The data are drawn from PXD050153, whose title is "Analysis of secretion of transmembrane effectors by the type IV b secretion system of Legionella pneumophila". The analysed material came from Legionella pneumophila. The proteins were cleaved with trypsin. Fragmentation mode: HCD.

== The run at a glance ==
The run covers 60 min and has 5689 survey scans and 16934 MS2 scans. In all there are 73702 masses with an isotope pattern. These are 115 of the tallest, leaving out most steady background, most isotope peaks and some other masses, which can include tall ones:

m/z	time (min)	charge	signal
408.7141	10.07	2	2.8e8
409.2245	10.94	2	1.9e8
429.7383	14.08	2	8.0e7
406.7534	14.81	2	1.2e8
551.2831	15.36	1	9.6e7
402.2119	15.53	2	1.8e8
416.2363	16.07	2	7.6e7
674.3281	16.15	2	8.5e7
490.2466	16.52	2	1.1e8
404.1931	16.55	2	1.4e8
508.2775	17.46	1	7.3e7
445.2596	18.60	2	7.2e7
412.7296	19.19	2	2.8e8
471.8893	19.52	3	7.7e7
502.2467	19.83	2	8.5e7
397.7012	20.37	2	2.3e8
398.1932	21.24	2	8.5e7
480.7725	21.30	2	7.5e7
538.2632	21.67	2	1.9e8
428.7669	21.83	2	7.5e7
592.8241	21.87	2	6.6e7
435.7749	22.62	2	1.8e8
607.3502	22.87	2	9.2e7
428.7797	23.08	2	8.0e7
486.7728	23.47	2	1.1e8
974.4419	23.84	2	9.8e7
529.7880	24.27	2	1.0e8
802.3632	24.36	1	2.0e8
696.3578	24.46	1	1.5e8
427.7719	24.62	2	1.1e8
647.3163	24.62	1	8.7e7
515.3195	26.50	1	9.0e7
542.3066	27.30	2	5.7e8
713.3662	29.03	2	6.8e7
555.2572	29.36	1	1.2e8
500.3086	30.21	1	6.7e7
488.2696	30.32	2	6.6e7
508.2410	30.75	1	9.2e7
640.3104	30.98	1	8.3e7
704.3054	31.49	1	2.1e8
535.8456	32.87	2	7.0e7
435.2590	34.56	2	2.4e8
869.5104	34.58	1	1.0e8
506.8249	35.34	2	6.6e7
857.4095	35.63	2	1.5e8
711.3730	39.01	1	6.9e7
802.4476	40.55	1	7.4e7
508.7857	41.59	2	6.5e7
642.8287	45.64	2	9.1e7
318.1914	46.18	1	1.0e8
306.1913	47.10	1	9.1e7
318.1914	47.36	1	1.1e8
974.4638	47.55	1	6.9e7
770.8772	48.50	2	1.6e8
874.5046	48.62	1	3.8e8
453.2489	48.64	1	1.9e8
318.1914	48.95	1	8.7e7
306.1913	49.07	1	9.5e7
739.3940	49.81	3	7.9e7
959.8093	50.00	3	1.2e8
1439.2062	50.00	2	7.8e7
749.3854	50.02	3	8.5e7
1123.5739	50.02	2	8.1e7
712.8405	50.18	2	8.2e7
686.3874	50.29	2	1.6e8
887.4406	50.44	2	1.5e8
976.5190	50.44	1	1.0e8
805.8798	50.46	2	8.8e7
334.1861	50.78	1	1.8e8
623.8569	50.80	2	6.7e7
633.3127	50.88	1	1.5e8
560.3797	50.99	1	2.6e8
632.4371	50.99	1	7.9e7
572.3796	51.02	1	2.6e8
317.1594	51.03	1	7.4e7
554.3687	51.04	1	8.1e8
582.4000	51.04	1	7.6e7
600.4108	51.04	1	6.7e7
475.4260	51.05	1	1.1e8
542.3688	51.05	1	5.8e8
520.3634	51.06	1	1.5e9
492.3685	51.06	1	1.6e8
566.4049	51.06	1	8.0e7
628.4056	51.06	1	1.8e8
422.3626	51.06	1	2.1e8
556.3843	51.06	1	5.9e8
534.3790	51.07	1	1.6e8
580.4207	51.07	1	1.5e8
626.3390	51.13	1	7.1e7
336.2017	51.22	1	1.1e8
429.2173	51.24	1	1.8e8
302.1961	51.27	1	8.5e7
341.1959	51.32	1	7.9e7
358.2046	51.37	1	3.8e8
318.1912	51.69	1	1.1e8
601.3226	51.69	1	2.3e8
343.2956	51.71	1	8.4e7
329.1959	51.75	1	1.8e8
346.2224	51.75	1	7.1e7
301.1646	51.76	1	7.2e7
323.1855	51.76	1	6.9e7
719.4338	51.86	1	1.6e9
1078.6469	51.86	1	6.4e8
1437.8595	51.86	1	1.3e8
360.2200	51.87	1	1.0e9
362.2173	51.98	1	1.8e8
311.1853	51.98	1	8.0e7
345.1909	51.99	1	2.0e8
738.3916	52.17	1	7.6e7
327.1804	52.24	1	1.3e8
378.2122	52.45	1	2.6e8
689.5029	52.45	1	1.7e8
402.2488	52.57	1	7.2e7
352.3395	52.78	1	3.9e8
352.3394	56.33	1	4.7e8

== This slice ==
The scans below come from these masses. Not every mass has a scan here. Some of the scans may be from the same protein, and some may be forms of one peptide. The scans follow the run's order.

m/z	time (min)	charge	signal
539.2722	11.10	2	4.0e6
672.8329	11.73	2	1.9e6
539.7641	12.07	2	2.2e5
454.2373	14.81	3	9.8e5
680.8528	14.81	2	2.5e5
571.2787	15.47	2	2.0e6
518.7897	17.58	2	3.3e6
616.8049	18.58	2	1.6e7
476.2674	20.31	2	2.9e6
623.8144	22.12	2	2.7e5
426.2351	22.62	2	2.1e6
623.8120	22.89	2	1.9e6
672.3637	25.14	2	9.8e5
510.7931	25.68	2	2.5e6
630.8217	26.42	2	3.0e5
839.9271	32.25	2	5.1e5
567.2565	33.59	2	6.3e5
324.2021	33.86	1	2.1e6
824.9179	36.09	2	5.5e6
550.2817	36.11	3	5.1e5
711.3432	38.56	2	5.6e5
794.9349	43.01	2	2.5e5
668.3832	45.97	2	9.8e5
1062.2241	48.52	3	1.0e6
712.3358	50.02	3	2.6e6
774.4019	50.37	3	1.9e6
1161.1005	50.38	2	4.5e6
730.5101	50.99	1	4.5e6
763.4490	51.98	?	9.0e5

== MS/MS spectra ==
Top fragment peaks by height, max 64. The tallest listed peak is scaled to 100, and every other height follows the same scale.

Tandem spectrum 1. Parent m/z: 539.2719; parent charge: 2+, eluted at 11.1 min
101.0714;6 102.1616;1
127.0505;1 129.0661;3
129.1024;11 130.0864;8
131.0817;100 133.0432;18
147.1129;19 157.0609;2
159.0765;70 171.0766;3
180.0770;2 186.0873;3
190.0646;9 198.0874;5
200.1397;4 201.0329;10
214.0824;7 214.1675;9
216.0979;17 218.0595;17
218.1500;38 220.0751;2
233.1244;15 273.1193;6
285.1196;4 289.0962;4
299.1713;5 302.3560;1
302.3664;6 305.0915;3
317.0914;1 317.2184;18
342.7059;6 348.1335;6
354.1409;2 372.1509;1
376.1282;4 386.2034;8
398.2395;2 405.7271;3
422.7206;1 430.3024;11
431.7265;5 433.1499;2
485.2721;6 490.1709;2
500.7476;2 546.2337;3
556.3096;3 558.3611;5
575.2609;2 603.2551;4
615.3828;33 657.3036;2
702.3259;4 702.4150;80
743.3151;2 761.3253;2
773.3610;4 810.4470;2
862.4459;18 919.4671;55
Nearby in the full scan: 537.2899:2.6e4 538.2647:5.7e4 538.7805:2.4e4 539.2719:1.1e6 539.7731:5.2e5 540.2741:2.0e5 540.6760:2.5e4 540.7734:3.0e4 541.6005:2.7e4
Putative IDs:
#1 SAGC[Carbamidomethyl]SGQLVAK [0.99]
Source protein: Large ribosomal subunit protein uL2 (rplB, Q5ZYP0)
Annotated peaks:
101.07 imm(Q)
129.07 int AG
129.10 y1-H2O
130.09 y1-NH3
131.08 a2
133.04 imm(C(cam))
147.11 y1
159.08 b2
186.09 int GQ
190.06 int GC[Carbamidomethyl]-CO
198.09 b3-H2O
200.14 y2-H2O
216.10 b3
218.06 int GC[Carbamidomethyl]
218.15 y2
273.12 int SGQ
289.10 int AGC[Carbamidomethyl]
299.17 int GQL
305.09 int GC[Carbamidomethyl]S
317.22 y3
342.71 y7-H2O²⁺
348.13 a4
376.13 b4
386.20 int SGQL
398.24 int GQLV
422.72 y8-H2O²⁺
430.30 y4
431.73 y8²⁺
433.15 int C[Carbamidomethyl]SGQ
558.36 y5
615.38 y6
702.42 y7
743.32 b8-H2O
761.33 b8
862.45 y8
919.47 y9

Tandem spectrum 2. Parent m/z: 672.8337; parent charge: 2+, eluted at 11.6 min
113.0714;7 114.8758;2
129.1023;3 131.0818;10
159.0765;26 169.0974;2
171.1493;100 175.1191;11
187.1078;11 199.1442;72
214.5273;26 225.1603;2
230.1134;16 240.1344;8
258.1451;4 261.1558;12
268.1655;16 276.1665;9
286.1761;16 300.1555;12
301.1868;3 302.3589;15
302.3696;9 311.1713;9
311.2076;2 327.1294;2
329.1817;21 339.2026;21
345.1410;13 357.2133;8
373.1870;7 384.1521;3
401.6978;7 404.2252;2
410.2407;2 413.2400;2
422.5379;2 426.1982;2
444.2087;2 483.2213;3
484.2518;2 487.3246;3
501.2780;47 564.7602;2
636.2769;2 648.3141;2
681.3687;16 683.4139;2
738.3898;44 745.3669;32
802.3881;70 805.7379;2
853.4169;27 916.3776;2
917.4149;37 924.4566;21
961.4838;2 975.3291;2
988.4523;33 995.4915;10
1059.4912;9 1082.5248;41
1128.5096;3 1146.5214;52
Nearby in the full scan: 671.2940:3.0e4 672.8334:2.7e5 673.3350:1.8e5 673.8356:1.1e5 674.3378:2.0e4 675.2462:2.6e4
Putative IDs:
#1 VVSAADGPM[Oxidation]PQTR [0.99]
Source protein: Elongation factor Tu (tuf1, Q5ZYP5)
Annotated peaks:
131.08 int SA-CO
159.08 int SA
169.10 int VS-H2O
171.15 a2
175.12 y1
187.11 int VS
199.14 b2
230.11 int QT
240.13 int VSA-H2O
258.15 int VSA
268.17 b3-H2O
276.17 y2
286.18 b3
329.18 int VSAA
339.20 b4-H2O
345.14 int SAAD
357.21 b4
373.19 y6²⁺
401.70 y7²⁺
404.23 y3
410.24 b5-H2O
484.25 y4-NH3
501.28 y4
564.76 y11-H2O²⁺
648.31 y5
681.37 y6-CH4SO
738.39 y7-CH4SO
745.37 y6
802.39 y7
853.42 y8-CH4SO
917.41 y8
924.46 y9-CH4SO
988.45 y9
995.49 y10-CH4SO
1059.49 y10
1082.52 y11-CH4SO
1128.51 y11-H2O
1146.52 y11

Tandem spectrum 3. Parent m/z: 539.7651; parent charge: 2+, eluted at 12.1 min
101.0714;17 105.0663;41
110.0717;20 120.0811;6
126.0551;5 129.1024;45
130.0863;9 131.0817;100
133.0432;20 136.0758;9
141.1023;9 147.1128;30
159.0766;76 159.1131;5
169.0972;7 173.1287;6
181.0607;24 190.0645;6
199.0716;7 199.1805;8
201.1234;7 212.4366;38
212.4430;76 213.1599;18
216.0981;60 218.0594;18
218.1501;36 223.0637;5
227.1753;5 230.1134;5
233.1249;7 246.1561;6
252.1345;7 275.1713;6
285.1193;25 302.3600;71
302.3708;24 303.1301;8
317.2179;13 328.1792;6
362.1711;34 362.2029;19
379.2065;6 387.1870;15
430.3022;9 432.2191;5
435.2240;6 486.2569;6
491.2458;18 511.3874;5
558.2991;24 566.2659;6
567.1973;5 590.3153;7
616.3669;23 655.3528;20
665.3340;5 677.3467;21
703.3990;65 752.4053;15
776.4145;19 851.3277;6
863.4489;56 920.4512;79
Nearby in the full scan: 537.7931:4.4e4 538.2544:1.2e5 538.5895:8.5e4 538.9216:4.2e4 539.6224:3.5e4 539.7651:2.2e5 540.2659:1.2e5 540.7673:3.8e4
Compared with scan 1, the neutral mass is about 0.99 Da heavier. The peaks in common include scan 1's b2, b3, y1, y2, y3 and y4. Moved by the same mass, divided by the ion's charge: that scan's y6 to 616.37, y7 to 703.40, y8²⁺ to 432.22, y9 to 920.45.
Putative IDs:
#1 SAGC[Carbamidomethyl]SGQ[Deamidated]LVAK [0.98]
Source protein: Large ribosomal subunit protein uL2 (rplB, Q5ZYP0)
Annotated peaks:
129.10 y1-H2O
130.09 y1-NH3
131.08 a2
133.04 imm(C(cam))
147.11 y1
159.08 b2
201.12 y2-NH3
216.10 b3
218.15 y2
317.22 y3
387.19 int SGQ[Deamidated]L
430.30 y4
432.22 y8²⁺
616.37 y6
703.40 y7
920.45 y9

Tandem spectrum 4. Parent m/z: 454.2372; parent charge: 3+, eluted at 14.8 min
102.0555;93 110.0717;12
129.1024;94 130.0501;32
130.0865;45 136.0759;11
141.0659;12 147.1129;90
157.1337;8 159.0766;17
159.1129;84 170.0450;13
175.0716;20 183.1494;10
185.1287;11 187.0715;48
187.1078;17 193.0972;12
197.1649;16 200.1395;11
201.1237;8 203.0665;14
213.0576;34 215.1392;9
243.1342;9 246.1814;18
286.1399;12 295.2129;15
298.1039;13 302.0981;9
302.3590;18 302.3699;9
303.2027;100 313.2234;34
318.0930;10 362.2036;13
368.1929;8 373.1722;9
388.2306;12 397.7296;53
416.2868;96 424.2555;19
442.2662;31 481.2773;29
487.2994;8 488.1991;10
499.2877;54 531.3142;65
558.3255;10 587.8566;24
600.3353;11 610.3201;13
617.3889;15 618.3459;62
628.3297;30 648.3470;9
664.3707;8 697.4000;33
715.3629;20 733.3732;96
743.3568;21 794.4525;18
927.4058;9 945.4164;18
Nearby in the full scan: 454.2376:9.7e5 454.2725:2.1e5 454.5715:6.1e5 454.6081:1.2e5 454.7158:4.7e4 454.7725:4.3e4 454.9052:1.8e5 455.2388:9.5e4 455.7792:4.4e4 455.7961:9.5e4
Putative IDs:
#1 KALEGEDSDIGVK [0.99]
Source protein: Elongation factor Tu (tuf1, Q5ZYP5)
Annotated peaks:
102.06 imm(E)
129.10 y1-H2O
130.09 y1-NH3
147.11 y1
157.13 int AL-CO
159.08 int EG-CO
175.07 int DS-CO
185.13 int AL
187.07 int EG
200.14 b2
203.07 int DS
215.14 int LE-CO
243.13 int LE
246.18 y2
286.14 int DIG
295.21 b3-H2O
302.10 int GED
303.20 y3
313.22 b3
318.09 int DSD
373.17 int SDIG
416.29 y4
424.26 b4-H2O
442.27 b4
481.28 b5-H2O
499.29 b5
531.31 y5
600.34 y6-H2O
610.32 b6-H2O
618.35 y6
628.33 b6
715.36 y7-H2O
733.37 y7
743.36 b7
927.41 b9-H2O
945.42 b9

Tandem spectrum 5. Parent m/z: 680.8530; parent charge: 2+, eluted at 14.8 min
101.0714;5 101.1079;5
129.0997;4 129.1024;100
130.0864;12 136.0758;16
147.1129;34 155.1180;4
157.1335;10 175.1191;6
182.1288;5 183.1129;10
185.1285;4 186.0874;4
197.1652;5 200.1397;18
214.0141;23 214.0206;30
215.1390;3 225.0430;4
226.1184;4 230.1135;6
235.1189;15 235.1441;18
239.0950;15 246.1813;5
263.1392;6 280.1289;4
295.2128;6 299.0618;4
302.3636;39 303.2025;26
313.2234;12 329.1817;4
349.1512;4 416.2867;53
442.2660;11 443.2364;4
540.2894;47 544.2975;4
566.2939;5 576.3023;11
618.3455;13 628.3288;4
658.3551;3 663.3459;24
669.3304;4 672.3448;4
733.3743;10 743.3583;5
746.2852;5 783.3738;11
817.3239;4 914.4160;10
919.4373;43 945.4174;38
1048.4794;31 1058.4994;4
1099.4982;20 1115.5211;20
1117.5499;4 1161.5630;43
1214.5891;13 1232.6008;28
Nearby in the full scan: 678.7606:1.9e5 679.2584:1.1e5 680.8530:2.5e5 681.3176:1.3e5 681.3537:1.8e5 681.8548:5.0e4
Same neutral mass as scan 4, at another charge and at about the same time. Recurring here: scan 4's b7, b9, y1, y2, y3, y4, y6 and y7.
Putative IDs:
#1 KALEGEDSDIGVK [0.99]
Source protein: Elongation factor Tu (tuf1, Q5ZYP5)
Annotated peaks:
101.11 a1
129.10 y1-H2O
130.09 y1-NH3
147.11 y1
157.13 int AL-CO
182.13 b2-H2O
183.11 b2-NH3
185.13 int AL
200.14 b2
246.18 y2
295.21 b3-H2O
303.20 y3
313.22 b3
416.29 y4
442.27 b4
618.35 y6
628.33 b6
672.34 prec-NH3²⁺
733.37 y7
743.36 b7
919.44 y9
945.42 b9
1048.48 y10
1058.50 b10
1115.52 b11
1161.56 y11
1214.59 b12
1232.60 y12

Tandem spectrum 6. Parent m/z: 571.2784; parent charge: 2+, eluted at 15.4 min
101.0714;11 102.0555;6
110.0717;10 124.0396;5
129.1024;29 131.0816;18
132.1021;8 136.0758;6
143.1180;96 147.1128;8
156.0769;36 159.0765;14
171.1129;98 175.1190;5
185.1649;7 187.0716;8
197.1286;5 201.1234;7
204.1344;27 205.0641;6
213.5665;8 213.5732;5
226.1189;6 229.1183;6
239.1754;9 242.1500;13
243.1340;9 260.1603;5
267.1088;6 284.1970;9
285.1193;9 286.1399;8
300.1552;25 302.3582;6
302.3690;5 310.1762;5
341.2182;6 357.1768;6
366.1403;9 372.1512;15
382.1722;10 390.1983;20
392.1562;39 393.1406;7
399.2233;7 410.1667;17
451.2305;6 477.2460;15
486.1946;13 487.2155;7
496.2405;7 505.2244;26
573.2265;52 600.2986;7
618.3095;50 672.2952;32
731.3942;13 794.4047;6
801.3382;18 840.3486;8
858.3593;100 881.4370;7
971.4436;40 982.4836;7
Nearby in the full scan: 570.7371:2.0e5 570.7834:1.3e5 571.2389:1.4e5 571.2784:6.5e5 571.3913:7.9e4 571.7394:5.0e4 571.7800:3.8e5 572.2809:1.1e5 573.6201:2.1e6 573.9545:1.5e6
Putative IDs:
#1 AVIGEVSNSEH [0.99]
Source protein: Large ribosomal subunit protein uL2 (rplB, Q5ZYP0)
Annotated peaks:
102.06 imm(E)
110.07 imm(H)
143.12 a2
156.08 y1
159.08 int GE-CO
171.11 b2
187.07 int GE
201.12 int EV-CO
229.12 int EV
267.11 y2-H2O
284.20 b3
285.12 y2
286.14 int GEV
300.16 int IGE
341.22 b4
372.15 y3
399.22 int VIGE
486.19 y4
573.23 y5
672.30 y6
801.34 y7
840.35 y8-H2O
858.36 y8
971.44 y9

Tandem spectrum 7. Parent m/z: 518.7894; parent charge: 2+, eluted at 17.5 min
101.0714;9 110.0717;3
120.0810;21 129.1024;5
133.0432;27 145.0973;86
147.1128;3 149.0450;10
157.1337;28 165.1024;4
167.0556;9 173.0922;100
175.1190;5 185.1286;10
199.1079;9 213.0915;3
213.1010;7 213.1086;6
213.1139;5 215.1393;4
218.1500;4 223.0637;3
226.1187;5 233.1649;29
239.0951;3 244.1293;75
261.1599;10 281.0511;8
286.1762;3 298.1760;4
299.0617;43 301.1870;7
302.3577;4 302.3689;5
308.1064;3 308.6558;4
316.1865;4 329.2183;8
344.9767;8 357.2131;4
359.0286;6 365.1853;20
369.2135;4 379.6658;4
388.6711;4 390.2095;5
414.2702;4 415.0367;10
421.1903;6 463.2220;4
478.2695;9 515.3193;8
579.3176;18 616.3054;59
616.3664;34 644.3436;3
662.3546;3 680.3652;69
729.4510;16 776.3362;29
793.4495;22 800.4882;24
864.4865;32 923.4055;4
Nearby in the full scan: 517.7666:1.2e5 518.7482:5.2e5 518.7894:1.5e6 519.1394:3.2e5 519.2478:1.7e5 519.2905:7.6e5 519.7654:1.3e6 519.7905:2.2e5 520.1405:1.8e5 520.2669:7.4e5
Putative IDs:
#1 TAAITTIM[Oxidation]AK [0.99]
Source protein: Elongation factor Tu (tuf1, Q5ZYP5)
Annotated peaks:
129.10 y1-H2O
145.10 a2
147.11 y1
157.13 int AI-CO
173.09 b2
185.13 int AI
215.14 int IT
218.15 y2
226.12 b3-H2O
244.13 b3
286.18 int AIT
298.18 int ITT-H2O
301.19 y3-CH4SO
316.19 int ITT
329.22 a4
357.21 b4
365.19 y3
414.27 y4-CH4SO
463.22 int TTIM[Oxidation]
478.27 y4
515.32 y5-CH4SO
579.32 y5
616.37 y6-CH4SO
662.35 y6-H2O
680.37 y6
729.45 y7-CH4SO
793.45 y7
800.49 y8-CH4SO
864.49 y8

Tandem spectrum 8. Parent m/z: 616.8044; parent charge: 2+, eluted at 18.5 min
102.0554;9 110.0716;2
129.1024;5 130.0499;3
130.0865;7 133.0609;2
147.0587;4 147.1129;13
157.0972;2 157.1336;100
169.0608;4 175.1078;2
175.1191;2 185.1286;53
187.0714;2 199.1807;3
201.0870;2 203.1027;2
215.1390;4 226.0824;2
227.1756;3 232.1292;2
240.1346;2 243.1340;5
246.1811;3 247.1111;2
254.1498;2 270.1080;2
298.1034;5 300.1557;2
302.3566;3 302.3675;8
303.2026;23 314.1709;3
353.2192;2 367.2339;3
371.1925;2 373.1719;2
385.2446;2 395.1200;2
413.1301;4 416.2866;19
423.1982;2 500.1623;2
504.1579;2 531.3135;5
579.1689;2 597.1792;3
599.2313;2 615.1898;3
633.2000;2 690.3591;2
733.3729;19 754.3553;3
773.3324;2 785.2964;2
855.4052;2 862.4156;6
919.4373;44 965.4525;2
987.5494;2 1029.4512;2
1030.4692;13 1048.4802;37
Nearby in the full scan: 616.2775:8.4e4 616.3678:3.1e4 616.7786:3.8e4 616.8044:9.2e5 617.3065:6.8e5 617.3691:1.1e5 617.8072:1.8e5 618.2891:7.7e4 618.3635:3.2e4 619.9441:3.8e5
Relative to scan 4, the neutral mass is about 128.10 Da lighter. The peaks in common include that scan's y1, y2, y3, y4, y5 and y7. Shifted by that mass: scan 4's b3 to 185.13 (b2 here), b4 to 314.17 (b3 here), b5 to 371.19 (b4 here).
Putative IDs:
#1 ALEGEDSDIGVK [0.99]
Source protein: Elongation factor Tu (tuf1, Q5ZYP5)
Annotated peaks:
102.06 imm(E)
129.10 y1-H2O
130.09 y1-NH3
147.11 y1
157.10 int GV
157.13 a2
169.06 int EG-H2O
185.13 b2
187.07 int EG
215.14 int LE-CO
243.13 int LE
246.18 y2
300.16 int LEG
303.20 y3
314.17 b3
371.19 b4
373.17 int SDIG
416.29 y4
423.20 y8-NH3²⁺
531.31 y5
733.37 y7
862.42 y8
919.44 y9
1030.47 y10-H2O
1048.48 y10

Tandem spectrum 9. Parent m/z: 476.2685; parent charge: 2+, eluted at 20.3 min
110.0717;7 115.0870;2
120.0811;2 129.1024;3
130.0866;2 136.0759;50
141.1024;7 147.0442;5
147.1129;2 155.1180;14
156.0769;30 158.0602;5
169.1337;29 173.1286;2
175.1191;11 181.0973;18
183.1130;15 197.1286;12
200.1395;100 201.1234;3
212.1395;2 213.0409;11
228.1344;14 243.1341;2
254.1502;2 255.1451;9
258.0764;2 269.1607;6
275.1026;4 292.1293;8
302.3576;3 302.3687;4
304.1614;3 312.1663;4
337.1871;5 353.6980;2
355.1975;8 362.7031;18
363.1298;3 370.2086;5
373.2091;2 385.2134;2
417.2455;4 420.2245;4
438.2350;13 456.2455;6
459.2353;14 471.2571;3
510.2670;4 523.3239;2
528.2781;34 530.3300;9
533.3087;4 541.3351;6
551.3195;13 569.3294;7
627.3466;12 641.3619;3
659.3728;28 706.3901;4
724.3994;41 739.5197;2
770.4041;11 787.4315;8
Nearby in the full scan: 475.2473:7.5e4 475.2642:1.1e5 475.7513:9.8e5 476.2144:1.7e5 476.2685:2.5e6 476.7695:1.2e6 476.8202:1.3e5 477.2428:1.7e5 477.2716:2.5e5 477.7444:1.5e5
Putative IDs:
#1 NIPVGTTIH [0.99]
Source protein: Large ribosomal subunit protein uL2 (rplB, Q5ZYP0)
Annotated peaks:
110.07 imm(H)
156.08 y1
169.13 int PV-CO
197.13 int PV
200.14 a2
228.13 b2
254.15 int PVG
269.16 y2
353.70 y7-H2O²⁺
355.20 int PVGT
362.70 y7²⁺
370.21 y3
373.21 int GTTI
456.25 int PVGTT
471.26 y4
510.27 y5-H2O
528.28 y5
569.33 int PVGTTI
627.35 y6
706.39 y7-H2O
724.40 y7

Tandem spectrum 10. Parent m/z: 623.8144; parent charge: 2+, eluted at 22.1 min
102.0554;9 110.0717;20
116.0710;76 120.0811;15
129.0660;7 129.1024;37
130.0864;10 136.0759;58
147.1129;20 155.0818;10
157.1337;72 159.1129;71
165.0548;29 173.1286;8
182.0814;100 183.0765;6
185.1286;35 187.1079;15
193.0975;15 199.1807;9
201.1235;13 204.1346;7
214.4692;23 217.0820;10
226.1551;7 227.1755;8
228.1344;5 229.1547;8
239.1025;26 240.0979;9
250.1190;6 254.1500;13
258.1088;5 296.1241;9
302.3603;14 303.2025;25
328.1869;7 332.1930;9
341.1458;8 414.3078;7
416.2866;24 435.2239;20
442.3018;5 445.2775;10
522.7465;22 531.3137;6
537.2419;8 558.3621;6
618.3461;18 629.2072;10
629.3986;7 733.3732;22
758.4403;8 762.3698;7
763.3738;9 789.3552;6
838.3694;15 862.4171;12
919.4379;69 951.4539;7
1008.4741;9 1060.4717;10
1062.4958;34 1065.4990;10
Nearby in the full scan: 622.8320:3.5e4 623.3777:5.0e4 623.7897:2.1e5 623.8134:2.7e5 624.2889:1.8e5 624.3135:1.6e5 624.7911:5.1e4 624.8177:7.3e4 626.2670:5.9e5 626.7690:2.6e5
Against scan 8, this peptide measures about 14.02 Da heavier. The peaks in common include that scan's b2, y1, y3, y4, y5, y7, y8 and y9. Shifted by that mass: that scan's b3 to 328.19, y10 to 1062.50.
Putative IDs:
#1 ALE[Methyl]GEDSDIGVK [0.90]
Source protein: Elongation factor Tu (tuf1, Q5ZYP5)
Annotated peaks:
102.06 imm(E)
129.10 y1-H2O
130.09 y1-NH3
147.11 y1
157.13 a2
185.13 b2
229.15 y2-NH3
303.20 y3
328.19 b3
416.29 y4
522.75 y10-H2O²⁺
531.31 y5
618.35 y6
733.37 y7
862.42 y8
919.44 y9
1062.50 y10

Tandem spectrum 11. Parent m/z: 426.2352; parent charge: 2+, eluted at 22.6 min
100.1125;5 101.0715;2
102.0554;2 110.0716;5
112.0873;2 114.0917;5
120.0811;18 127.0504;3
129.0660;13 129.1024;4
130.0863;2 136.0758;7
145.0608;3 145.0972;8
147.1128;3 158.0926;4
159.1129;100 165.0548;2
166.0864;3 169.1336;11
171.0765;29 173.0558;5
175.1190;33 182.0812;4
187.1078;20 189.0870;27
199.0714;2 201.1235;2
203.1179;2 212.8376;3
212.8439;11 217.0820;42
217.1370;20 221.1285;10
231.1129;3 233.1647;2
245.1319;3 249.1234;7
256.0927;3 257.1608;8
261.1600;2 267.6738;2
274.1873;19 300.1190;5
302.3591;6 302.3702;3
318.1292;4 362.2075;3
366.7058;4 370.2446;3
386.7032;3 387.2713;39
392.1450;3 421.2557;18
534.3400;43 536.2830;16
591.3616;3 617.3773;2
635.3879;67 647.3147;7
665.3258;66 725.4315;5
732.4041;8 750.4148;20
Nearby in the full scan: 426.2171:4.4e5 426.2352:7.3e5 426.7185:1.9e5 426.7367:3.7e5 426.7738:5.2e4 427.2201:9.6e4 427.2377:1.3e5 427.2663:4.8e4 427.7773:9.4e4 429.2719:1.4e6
Putative IDs:
#1 TDTFIVR [0.99]
Source protein: Large ribosomal subunit protein uL2 (rplB, Q5ZYP0)
Annotated peaks:
112.09 imm(R-NH3)
120.08 imm(F)
158.09 y1-NH3
175.12 y1
189.09 a2
199.07 b2-H2O
217.08 b2
221.13 int TF-CO
231.11 int TF-H2O
233.16 int FI-CO
249.12 int TF
257.16 y2-NH3
261.16 int FI
267.67 y4²⁺
274.19 y2
300.12 b3-H2O
318.13 b3
362.21 int TFI
366.71 y6-H2O²⁺
370.24 y3-NH3
387.27 y3
534.34 y4
617.38 y5-H2O
635.39 y5
732.40 y6-H2O
750.41 y6

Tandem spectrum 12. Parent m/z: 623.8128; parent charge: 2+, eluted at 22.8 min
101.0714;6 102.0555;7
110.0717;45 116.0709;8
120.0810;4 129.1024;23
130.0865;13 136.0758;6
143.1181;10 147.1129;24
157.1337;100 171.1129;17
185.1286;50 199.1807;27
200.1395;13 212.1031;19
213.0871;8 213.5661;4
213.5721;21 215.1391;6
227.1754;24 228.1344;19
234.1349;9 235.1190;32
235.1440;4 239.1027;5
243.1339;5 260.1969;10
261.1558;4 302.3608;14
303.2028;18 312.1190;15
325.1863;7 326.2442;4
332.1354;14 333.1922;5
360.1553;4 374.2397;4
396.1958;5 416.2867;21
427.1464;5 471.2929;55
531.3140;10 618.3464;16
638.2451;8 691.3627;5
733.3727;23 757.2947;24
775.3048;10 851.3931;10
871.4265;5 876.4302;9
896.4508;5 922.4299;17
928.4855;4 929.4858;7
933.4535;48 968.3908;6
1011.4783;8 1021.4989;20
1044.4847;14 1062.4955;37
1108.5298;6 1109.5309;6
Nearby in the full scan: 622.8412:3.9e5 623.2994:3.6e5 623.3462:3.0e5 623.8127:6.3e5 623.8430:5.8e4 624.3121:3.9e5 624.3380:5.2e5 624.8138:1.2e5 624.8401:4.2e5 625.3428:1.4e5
The same precursor as scan 10. A modification may sit on another residue here, which would move the fragments between the two sites. The peaks in common include that scan's b2, y1, y3, y4, y5, y6, y7 and y10.
Putative IDs:
#1 ALEGE[Methyl]DSDIGVK [0.90]
Source protein: Elongation factor Tu (tuf1, Q5ZYP5)
Annotated peaks:
102.06 imm(E)
129.10 y1-H2O
130.09 y1-NH3
147.11 y1
157.13 a2
185.13 b2
303.20 y3
416.29 y4
531.31 y5
618.35 y6
733.37 y7
876.43 y8
933.45 y9
1044.48 y10-H2O
1062.50 y10

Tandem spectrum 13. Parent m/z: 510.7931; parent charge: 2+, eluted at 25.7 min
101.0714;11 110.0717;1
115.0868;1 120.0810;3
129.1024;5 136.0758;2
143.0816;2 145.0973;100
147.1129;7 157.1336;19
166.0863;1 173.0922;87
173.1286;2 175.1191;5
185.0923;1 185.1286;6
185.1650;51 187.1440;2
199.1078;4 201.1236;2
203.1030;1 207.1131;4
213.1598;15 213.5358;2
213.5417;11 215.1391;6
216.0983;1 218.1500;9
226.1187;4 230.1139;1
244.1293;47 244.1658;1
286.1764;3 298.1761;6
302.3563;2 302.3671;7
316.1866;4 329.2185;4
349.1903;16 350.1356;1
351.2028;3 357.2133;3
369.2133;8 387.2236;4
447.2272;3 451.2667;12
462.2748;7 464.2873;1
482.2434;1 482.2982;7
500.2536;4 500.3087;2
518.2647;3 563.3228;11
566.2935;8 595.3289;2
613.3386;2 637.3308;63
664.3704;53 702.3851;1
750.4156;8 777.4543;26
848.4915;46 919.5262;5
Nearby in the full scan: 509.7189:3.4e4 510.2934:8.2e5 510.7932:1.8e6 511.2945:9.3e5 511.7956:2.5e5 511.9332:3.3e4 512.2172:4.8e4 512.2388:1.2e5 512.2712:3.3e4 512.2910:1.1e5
Against scan 7, the neutral mass is about 15.99 Da lighter. Recurring here: that scan's b2, b3, b4, y1 and y2. Shifted by that mass: scan 7's y3 to 349.19, y4 to 462.27, y5 to 563.32, y6 to 664.37, y7 to 777.45.
Putative IDs:
#1 TAAITTIMAK [0.99]
Source protein: Elongation factor Tu (tuf1, Q5ZYP5)
Annotated peaks:
115.09 int AA-CO
129.10 y1-H2O
143.08 int AA
145.10 a2
147.11 y1
157.13 int AI-CO
173.09 b2
185.09 int TT-H2O
185.13 int AI
187.14 int IT-CO
201.12 y2-NH3
203.10 int TT
215.14 int IT
218.15 y2
226.12 b3-H2O
244.13 b3
286.18 int AIT
298.18 int ITT-H2O
316.19 int ITT
329.22 a4
349.19 y3
357.21 b4
387.22 int AITT
447.23 int TTIM
451.27 y9-H2O²⁺
462.27 y4
563.32 y5
664.37 y6
777.45 y7
848.49 y8
919.53 y9

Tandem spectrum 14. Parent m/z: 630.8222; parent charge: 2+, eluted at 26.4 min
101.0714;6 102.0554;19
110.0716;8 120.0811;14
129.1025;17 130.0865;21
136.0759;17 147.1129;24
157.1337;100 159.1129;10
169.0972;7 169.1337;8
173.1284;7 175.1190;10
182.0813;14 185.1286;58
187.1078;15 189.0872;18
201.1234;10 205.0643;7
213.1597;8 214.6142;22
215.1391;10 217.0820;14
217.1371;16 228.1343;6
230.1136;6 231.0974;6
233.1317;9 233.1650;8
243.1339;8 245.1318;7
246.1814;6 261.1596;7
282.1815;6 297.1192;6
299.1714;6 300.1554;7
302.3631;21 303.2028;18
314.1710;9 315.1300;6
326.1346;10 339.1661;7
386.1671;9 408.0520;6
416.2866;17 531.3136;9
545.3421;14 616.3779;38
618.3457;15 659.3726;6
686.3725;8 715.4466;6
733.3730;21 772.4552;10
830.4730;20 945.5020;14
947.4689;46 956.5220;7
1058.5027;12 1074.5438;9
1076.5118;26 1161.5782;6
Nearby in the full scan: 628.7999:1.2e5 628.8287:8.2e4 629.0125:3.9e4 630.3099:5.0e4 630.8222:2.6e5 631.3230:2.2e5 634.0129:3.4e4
Putative IDs: unidentified

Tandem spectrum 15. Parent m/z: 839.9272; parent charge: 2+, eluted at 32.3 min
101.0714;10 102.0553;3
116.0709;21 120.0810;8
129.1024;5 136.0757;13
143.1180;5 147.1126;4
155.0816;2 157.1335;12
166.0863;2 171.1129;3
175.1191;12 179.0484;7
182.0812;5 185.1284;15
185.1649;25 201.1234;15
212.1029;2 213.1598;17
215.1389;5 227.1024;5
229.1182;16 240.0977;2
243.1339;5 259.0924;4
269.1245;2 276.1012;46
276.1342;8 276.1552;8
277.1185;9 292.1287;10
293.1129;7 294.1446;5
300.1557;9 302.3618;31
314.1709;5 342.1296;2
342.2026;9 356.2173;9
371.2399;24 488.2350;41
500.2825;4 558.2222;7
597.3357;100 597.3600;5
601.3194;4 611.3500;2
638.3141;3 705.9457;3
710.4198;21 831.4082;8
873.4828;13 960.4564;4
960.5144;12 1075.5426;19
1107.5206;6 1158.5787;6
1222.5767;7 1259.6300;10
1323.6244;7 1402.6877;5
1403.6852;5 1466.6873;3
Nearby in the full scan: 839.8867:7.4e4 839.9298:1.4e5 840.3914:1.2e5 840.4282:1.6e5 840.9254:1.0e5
Putative IDs:
#1 LVE[Methyl]TM[Oxidation]DSYIPEPVR [0.90]
Source protein: Elongation factor Tu (tuf1, Q5ZYP5)
Annotated peaks:
102.06 imm(E)
136.08 imm(Y)
175.12 y1
185.16 a2
213.16 b2
215.14 int VE[Methyl]-CO
227.10 int PE
243.13 int VE[Methyl]
356.22 b3
371.24 y3
500.28 y4
597.34 y5
710.42 y6
831.41 prec-NH3²⁺
873.48 y7
960.51 y8
1075.54 y9
1158.58 y10-CH4SO
1222.58 y10
1259.63 y11-CH4SO
1323.62 y11
1402.69 y12-CH4SO
1403.69 y12-CH4SO M+1
1466.69 y12

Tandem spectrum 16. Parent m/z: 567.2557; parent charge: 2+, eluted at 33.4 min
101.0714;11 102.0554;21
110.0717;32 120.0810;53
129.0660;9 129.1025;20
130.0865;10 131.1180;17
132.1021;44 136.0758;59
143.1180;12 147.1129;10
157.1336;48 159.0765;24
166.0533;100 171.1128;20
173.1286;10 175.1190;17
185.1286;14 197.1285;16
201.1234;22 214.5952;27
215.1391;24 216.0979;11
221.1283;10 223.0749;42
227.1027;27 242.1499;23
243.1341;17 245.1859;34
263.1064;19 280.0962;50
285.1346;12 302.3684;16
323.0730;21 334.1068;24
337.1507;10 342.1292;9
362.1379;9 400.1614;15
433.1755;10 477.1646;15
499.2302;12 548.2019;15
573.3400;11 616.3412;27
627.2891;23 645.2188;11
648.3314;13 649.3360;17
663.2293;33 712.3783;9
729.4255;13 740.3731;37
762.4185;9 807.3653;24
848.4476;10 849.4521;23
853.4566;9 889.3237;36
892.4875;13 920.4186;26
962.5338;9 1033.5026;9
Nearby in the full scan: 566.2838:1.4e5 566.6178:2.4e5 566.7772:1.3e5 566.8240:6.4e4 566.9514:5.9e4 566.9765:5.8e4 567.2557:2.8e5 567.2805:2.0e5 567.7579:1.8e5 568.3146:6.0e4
Putative IDs:
#1 ADM[Oxidation]VDDPELL [0.99]
Source protein: Elongation factor Tu (tuf1, Q5ZYP5)
Annotated peaks:
102.06 imm(E)
132.10 y1
159.08 a2
245.19 y2
334.11 b3
433.18 b4
548.20 b5
645.22 b6-H2O
663.23 b6
889.32 b8

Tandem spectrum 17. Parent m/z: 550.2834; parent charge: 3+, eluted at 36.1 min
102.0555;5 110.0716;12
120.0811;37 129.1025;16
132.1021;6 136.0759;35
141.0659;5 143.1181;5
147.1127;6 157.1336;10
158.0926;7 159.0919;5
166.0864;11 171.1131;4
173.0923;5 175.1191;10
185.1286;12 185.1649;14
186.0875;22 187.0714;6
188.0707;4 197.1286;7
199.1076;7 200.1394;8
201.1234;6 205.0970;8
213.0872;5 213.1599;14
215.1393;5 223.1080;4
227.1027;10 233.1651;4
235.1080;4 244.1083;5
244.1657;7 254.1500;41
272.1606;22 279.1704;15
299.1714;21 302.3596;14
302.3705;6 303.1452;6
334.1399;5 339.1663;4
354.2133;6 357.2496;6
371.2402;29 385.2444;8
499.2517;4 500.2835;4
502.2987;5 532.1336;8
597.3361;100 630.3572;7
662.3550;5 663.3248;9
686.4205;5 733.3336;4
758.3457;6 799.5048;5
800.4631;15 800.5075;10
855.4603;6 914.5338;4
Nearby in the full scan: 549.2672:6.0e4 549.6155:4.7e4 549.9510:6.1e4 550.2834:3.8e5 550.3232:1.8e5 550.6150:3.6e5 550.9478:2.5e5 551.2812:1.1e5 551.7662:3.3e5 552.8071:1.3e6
Against scan 15, this peptide measures about 30.01 Da lighter. Recurring here: that scan's b2, y1, y3, y4 and y5.
Putative IDs:
#1 LVETMDSYIPEPVR [0.90]
Source protein: Elongation factor Tu (tuf1, Q5ZYP5)
Annotated peaks:
102.06 imm(E)
136.08 imm(Y)
158.09 y1-NH3
175.12 y1
185.16 a2
213.16 b2
299.17 y5²⁺
354.21 y3-NH3
371.24 y3
500.28 y4
597.34 y5
758.35 b7-H2O

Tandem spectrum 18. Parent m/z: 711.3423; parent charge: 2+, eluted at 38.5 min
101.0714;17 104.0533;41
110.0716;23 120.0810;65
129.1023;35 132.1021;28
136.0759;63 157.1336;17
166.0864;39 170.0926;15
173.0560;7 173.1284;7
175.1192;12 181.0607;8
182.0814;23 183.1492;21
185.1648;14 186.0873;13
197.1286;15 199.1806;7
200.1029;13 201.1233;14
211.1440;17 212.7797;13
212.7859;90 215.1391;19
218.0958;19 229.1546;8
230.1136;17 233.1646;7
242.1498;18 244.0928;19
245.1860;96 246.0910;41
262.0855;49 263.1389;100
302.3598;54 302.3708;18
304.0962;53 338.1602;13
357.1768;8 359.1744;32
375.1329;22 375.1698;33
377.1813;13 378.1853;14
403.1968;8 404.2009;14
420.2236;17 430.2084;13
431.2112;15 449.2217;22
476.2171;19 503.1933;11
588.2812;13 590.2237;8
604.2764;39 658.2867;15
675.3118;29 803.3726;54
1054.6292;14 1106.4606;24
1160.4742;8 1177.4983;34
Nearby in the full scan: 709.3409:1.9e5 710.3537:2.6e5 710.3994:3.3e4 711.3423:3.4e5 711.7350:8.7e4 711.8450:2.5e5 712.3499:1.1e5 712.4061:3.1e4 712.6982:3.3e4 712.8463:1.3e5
Putative IDs:
#1 NM[Oxidation]ITGAAQMDGAIL [0.99]
Source protein: Elongation factor Tu (tuf1, Q5ZYP5)
Annotated peaks:
101.07 imm(Q)
104.05 imm(M)
132.10 y1
200.10 int GAA
230.11 int TGA
242.15 int GAI
244.09 int DGA
245.19 y2
262.09 b2
304.10 int MDG
357.18 int DGAI
375.13 int QMD
375.17 b3
476.22 b4
604.28 b6
658.29 b7-NH3
675.31 b7
803.37 b8
1106.46 b11
1160.47 b12-NH3
1177.50 b12

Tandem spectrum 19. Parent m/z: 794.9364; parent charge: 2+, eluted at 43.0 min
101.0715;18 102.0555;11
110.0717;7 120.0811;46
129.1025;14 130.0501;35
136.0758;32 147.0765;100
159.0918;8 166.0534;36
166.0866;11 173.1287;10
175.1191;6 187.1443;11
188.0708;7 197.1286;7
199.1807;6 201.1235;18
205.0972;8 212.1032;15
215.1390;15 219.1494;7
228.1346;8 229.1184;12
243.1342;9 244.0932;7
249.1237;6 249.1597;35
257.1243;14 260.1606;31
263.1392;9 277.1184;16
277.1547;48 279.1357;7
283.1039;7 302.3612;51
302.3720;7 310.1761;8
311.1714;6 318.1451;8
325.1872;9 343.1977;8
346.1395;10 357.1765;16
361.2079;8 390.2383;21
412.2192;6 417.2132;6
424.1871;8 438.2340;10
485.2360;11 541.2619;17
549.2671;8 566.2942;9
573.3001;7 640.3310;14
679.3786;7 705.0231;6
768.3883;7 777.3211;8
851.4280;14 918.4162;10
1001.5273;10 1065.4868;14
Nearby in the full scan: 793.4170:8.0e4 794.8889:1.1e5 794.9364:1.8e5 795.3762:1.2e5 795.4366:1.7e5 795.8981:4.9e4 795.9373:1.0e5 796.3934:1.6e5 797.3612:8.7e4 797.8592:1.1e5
Putative IDs:
#1 YIIAPSNLEVGATIQ [0.75]
#2 anything else [0.25]
Source protein: Large ribosomal subunit protein uL2 (rplB, Q5ZYP0), if the peptide is right
Annotated peaks:
101.07 imm(Q)
102.06 imm(E)
130.05 y1-NH3
136.08 imm(Y)
147.08 y1
228.13 int VGA
243.13 y2-NH3
249.16 a2
260.16 y2
277.15 b2
343.20 y3-H2O
357.18 int NLE
361.21 y3
390.24 b3
412.22 int PSNL
541.26 int PSNLE
640.33 int PSNLEV
1001.53 b9

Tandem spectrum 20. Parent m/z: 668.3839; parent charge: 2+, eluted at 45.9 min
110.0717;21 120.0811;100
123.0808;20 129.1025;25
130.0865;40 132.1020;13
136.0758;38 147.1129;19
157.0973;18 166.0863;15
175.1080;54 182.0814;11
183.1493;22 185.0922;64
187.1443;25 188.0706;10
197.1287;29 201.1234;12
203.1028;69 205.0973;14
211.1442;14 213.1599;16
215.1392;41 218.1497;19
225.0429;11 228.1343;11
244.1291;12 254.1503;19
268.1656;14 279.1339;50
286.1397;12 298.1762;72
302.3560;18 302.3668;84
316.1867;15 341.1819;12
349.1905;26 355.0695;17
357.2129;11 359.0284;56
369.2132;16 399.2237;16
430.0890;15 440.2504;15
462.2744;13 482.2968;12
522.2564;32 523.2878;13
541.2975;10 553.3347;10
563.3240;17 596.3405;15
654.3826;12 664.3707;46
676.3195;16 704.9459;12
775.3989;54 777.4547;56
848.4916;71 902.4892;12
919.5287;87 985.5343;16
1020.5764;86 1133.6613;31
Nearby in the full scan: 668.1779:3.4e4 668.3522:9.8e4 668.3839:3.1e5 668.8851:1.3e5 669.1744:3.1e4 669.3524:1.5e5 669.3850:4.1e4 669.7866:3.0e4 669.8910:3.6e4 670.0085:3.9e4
Relative to scan 13, the neutral mass is about 315.18 Da heavier. Recurring here: scan 13's y2, y3, y4, y5, y6, y7, y8 and y9.
Putative IDs:
#1 TTLTAAITTIMAK [0.99]
Source protein: Elongation factor Tu (tuf1, Q5ZYP5)
Annotated peaks:
129.10 y1-H2O
130.09 y1-NH3
147.11 y1
175.11 a2
185.09 b2-H2O
187.14 int TL-CO
197.13 int TL-H2O
201.12 y2-NH3
203.10 b2
215.14 int TL
218.15 y2
244.13 int TAA
298.18 b3-H2O
316.19 b3
349.19 y3
357.21 int LTAA
399.22 b4-H2O
462.27 y4
541.30 b6-H2O
563.32 y5
654.38 b7-H2O
664.37 y6
777.45 y7
848.49 y8
919.53 y9
1020.58 y10
1133.66 y11

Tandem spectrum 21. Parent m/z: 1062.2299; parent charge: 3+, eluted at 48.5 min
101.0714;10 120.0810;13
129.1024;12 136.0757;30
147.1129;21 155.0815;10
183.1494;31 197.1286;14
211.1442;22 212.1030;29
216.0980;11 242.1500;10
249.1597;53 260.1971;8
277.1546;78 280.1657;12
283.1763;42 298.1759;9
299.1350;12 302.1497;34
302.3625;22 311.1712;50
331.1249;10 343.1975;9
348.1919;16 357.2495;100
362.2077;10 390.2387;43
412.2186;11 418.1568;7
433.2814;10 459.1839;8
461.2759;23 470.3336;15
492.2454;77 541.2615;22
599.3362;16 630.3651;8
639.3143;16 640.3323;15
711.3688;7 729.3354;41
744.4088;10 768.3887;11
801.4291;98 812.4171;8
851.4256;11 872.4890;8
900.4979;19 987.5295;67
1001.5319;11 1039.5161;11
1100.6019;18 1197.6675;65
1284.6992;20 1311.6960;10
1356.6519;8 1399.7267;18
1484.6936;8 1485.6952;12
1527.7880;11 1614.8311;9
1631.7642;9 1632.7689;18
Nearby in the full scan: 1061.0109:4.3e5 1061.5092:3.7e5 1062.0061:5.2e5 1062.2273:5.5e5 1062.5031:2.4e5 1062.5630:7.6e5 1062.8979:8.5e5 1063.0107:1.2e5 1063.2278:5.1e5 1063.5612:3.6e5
Putative IDs:
#1 YIIAPSNLEVGATIQSGADSPISVGNC[Carbamidomethyl]LPLK [0.99]
Source protein: Large ribosomal subunit protein uL2 (rplB, Q5ZYP0)
Annotated peaks:
101.07 imm(Q)
129.10 y1-H2O
136.08 imm(Y)
147.11 y1
183.15 int PI-CO
211.14 int PI
216.10 int QS
242.15 int IQ
249.16 a2
260.20 y2
277.15 b2
280.17 int SPI-H2O
298.18 int SPI
299.14 int PSN
331.12 int SGAD
343.20 int TIQ
357.25 y3
390.24 b3
412.22 int PSNL
433.28 a4
461.28 b4
470.33 y4
541.26 int PSNLE
599.34 y11²⁺
630.37 y5
640.33 int PSNLEV
744.41 y6
801.43 y7
872.49 b8
900.50 y8
987.53 y9
1001.53 b9
1100.60 b10
1197.67 y11
1284.70 y12
1311.70 b13-H2O
1399.73 y13
1527.79 y15
1614.83 y16

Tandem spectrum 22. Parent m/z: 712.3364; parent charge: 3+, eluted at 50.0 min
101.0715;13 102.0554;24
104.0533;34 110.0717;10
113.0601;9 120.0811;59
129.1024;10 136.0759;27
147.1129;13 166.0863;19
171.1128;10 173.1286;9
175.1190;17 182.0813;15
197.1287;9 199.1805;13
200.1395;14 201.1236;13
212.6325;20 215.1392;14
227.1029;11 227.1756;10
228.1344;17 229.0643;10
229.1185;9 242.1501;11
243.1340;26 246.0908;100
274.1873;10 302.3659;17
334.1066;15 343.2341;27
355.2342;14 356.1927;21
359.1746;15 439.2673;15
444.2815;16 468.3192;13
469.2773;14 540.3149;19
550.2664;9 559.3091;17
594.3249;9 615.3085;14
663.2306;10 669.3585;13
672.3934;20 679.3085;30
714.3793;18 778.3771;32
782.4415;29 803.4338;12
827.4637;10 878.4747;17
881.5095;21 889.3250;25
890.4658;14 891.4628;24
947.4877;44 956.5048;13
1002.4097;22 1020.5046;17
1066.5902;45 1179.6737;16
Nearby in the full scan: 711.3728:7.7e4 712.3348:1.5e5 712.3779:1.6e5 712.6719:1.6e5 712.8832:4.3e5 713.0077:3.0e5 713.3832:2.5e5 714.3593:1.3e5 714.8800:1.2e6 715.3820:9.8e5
Against scan 16, the neutral mass is about 1001.49 Da heavier. Shared peaks include that scan's b3, b6 and b8.
Putative IDs:
#1 ADM[Oxidation]VDDPELLELVEM[Oxidation]EVR [0.99]
Source protein: Elongation factor Tu (tuf1, Q5ZYP5)
Annotated peaks:
102.06 imm(E)
104.05 imm(M)
175.12 y1
274.19 y2
334.11 b3
550.27 y4
615.31 y5-CH4SO
663.23 b6
679.31 y5
714.38 y6-CH4SO
778.38 y6
827.46 y7-CH4SO
889.33 b8
891.46 y7
956.50 y8-CH4SO
1002.41 b9
1020.50 y8

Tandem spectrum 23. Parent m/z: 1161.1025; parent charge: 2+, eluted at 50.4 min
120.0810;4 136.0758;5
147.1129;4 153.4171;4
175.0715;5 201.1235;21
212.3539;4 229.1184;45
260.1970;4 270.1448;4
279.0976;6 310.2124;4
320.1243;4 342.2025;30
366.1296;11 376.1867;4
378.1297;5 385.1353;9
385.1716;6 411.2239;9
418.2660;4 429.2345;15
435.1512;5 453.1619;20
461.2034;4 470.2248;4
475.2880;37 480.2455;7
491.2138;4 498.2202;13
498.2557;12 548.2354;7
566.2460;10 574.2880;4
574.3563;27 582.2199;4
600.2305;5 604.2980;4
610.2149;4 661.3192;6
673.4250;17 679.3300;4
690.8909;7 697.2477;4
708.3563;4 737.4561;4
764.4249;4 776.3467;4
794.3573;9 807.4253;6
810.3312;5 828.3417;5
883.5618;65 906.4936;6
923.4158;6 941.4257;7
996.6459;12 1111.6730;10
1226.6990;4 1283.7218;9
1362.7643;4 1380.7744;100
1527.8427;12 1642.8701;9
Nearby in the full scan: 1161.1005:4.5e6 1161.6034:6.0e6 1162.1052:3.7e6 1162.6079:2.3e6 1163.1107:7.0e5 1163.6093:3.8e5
Putative IDs:
#1 DLLSSYDFPGDDIPIVVGSALK [0.99]
Source protein: Elongation factor Tu (tuf1, Q5ZYP5)
Annotated peaks:
120.08 imm(F)
136.08 imm(Y)
147.11 y1
175.07 int SS
201.12 a2
229.12 b2
260.20 y2
279.10 int YD
310.21 int PIV
342.20 b3
366.13 int SYD
385.14 int PGDD
411.22 b4-H2O
418.27 y4
429.23 b4
453.16 int SSYD
475.29 y5
498.22 int PGDDI
498.26 b5-H2O
574.36 y6
661.32 b6-H2O
673.43 y7
679.33 b6
690.89 y14²⁺
764.42 y15²⁺
776.35 b7-H2O
794.36 b7
883.56 y9
923.42 b8-H2O
941.43 b8
996.65 y10
1111.67 y11
1226.70 y12
1283.72 y13
1362.76 y14-H2O
1380.77 y14
1527.84 y15
1642.87 y16

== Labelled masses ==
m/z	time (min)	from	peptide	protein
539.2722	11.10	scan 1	SAGC[Carbamidomethyl]SGQLVAK	rplB
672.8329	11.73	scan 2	VVSAADGPM[Oxidation]PQTR	tuf1
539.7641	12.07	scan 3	SAGC[Carbamidomethyl]SGQ[Deamidated]LVAK	rplB
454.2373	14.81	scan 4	KALEGEDSDIGVK	tuf1
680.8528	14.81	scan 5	KALEGEDSDIGVK	tuf1
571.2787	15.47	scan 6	AVIGEVSNSEH	rplB
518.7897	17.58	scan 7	TAAITTIM[Oxidation]AK	tuf1
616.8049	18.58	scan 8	ALEGEDSDIGVK	tuf1
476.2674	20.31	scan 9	NIPVGTTIH	rplB
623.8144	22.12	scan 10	ALE[Methyl]GEDSDIGVK	tuf1
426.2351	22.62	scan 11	TDTFIVR	rplB
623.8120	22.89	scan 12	ALEGE[Methyl]DSDIGVK	tuf1
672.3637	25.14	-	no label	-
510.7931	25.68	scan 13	TAAITTIMAK	tuf1
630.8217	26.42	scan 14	no label	-
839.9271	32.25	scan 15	LVE[Methyl]TM[Oxidation]DSYIPEPVR	tuf1
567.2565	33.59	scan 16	ADM[Oxidation]VDDPELL	tuf1
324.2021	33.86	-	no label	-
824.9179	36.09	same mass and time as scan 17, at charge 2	LVETMDSYIPEPVR	tuf1
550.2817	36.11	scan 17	LVETMDSYIPEPVR	tuf1
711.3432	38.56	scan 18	NM[Oxidation]ITGAAQMDGAIL	tuf1
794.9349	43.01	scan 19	YIIAPSNLEVGATIQ (uncertain)	rplB, if the peptide is right
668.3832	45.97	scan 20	TTLTAAITTIMAK	tuf1
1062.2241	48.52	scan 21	YIIAPSNLEVGATIQSGADSPISVGNC[Carbamidomethyl]LPLK	rplB
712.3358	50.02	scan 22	ADM[Oxidation]VDDPELLELVEM[Oxidation]EVR	tuf1
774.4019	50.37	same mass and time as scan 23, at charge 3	DLLSSYDFPGDDIPIVVGSALK	tuf1
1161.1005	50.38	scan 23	DLLSSYDFPGDDIPIVVGSALK	tuf1
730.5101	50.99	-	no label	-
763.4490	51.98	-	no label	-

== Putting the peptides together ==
- Scans 1, 3, 6, 9, 11 and 21: 5 peptides of Large ribosomal subunit protein uL2 (rplB, Q5ZYP0). These scans cover residues 103-142, 157-167, 190-200 and 264-270 of its 275 residues. Scan 19 may belong here too.
- Scans 2, 4, 5, 7, 8, 10, 12, 13, 15, 16, 17, 18, 20, 22 and 23: 10 peptides of Elongation factor Tu (tuf1, Q5ZYP5). These scans cover residues 26-38, 91-117, 138-189 and 194-207 of its 396 residues.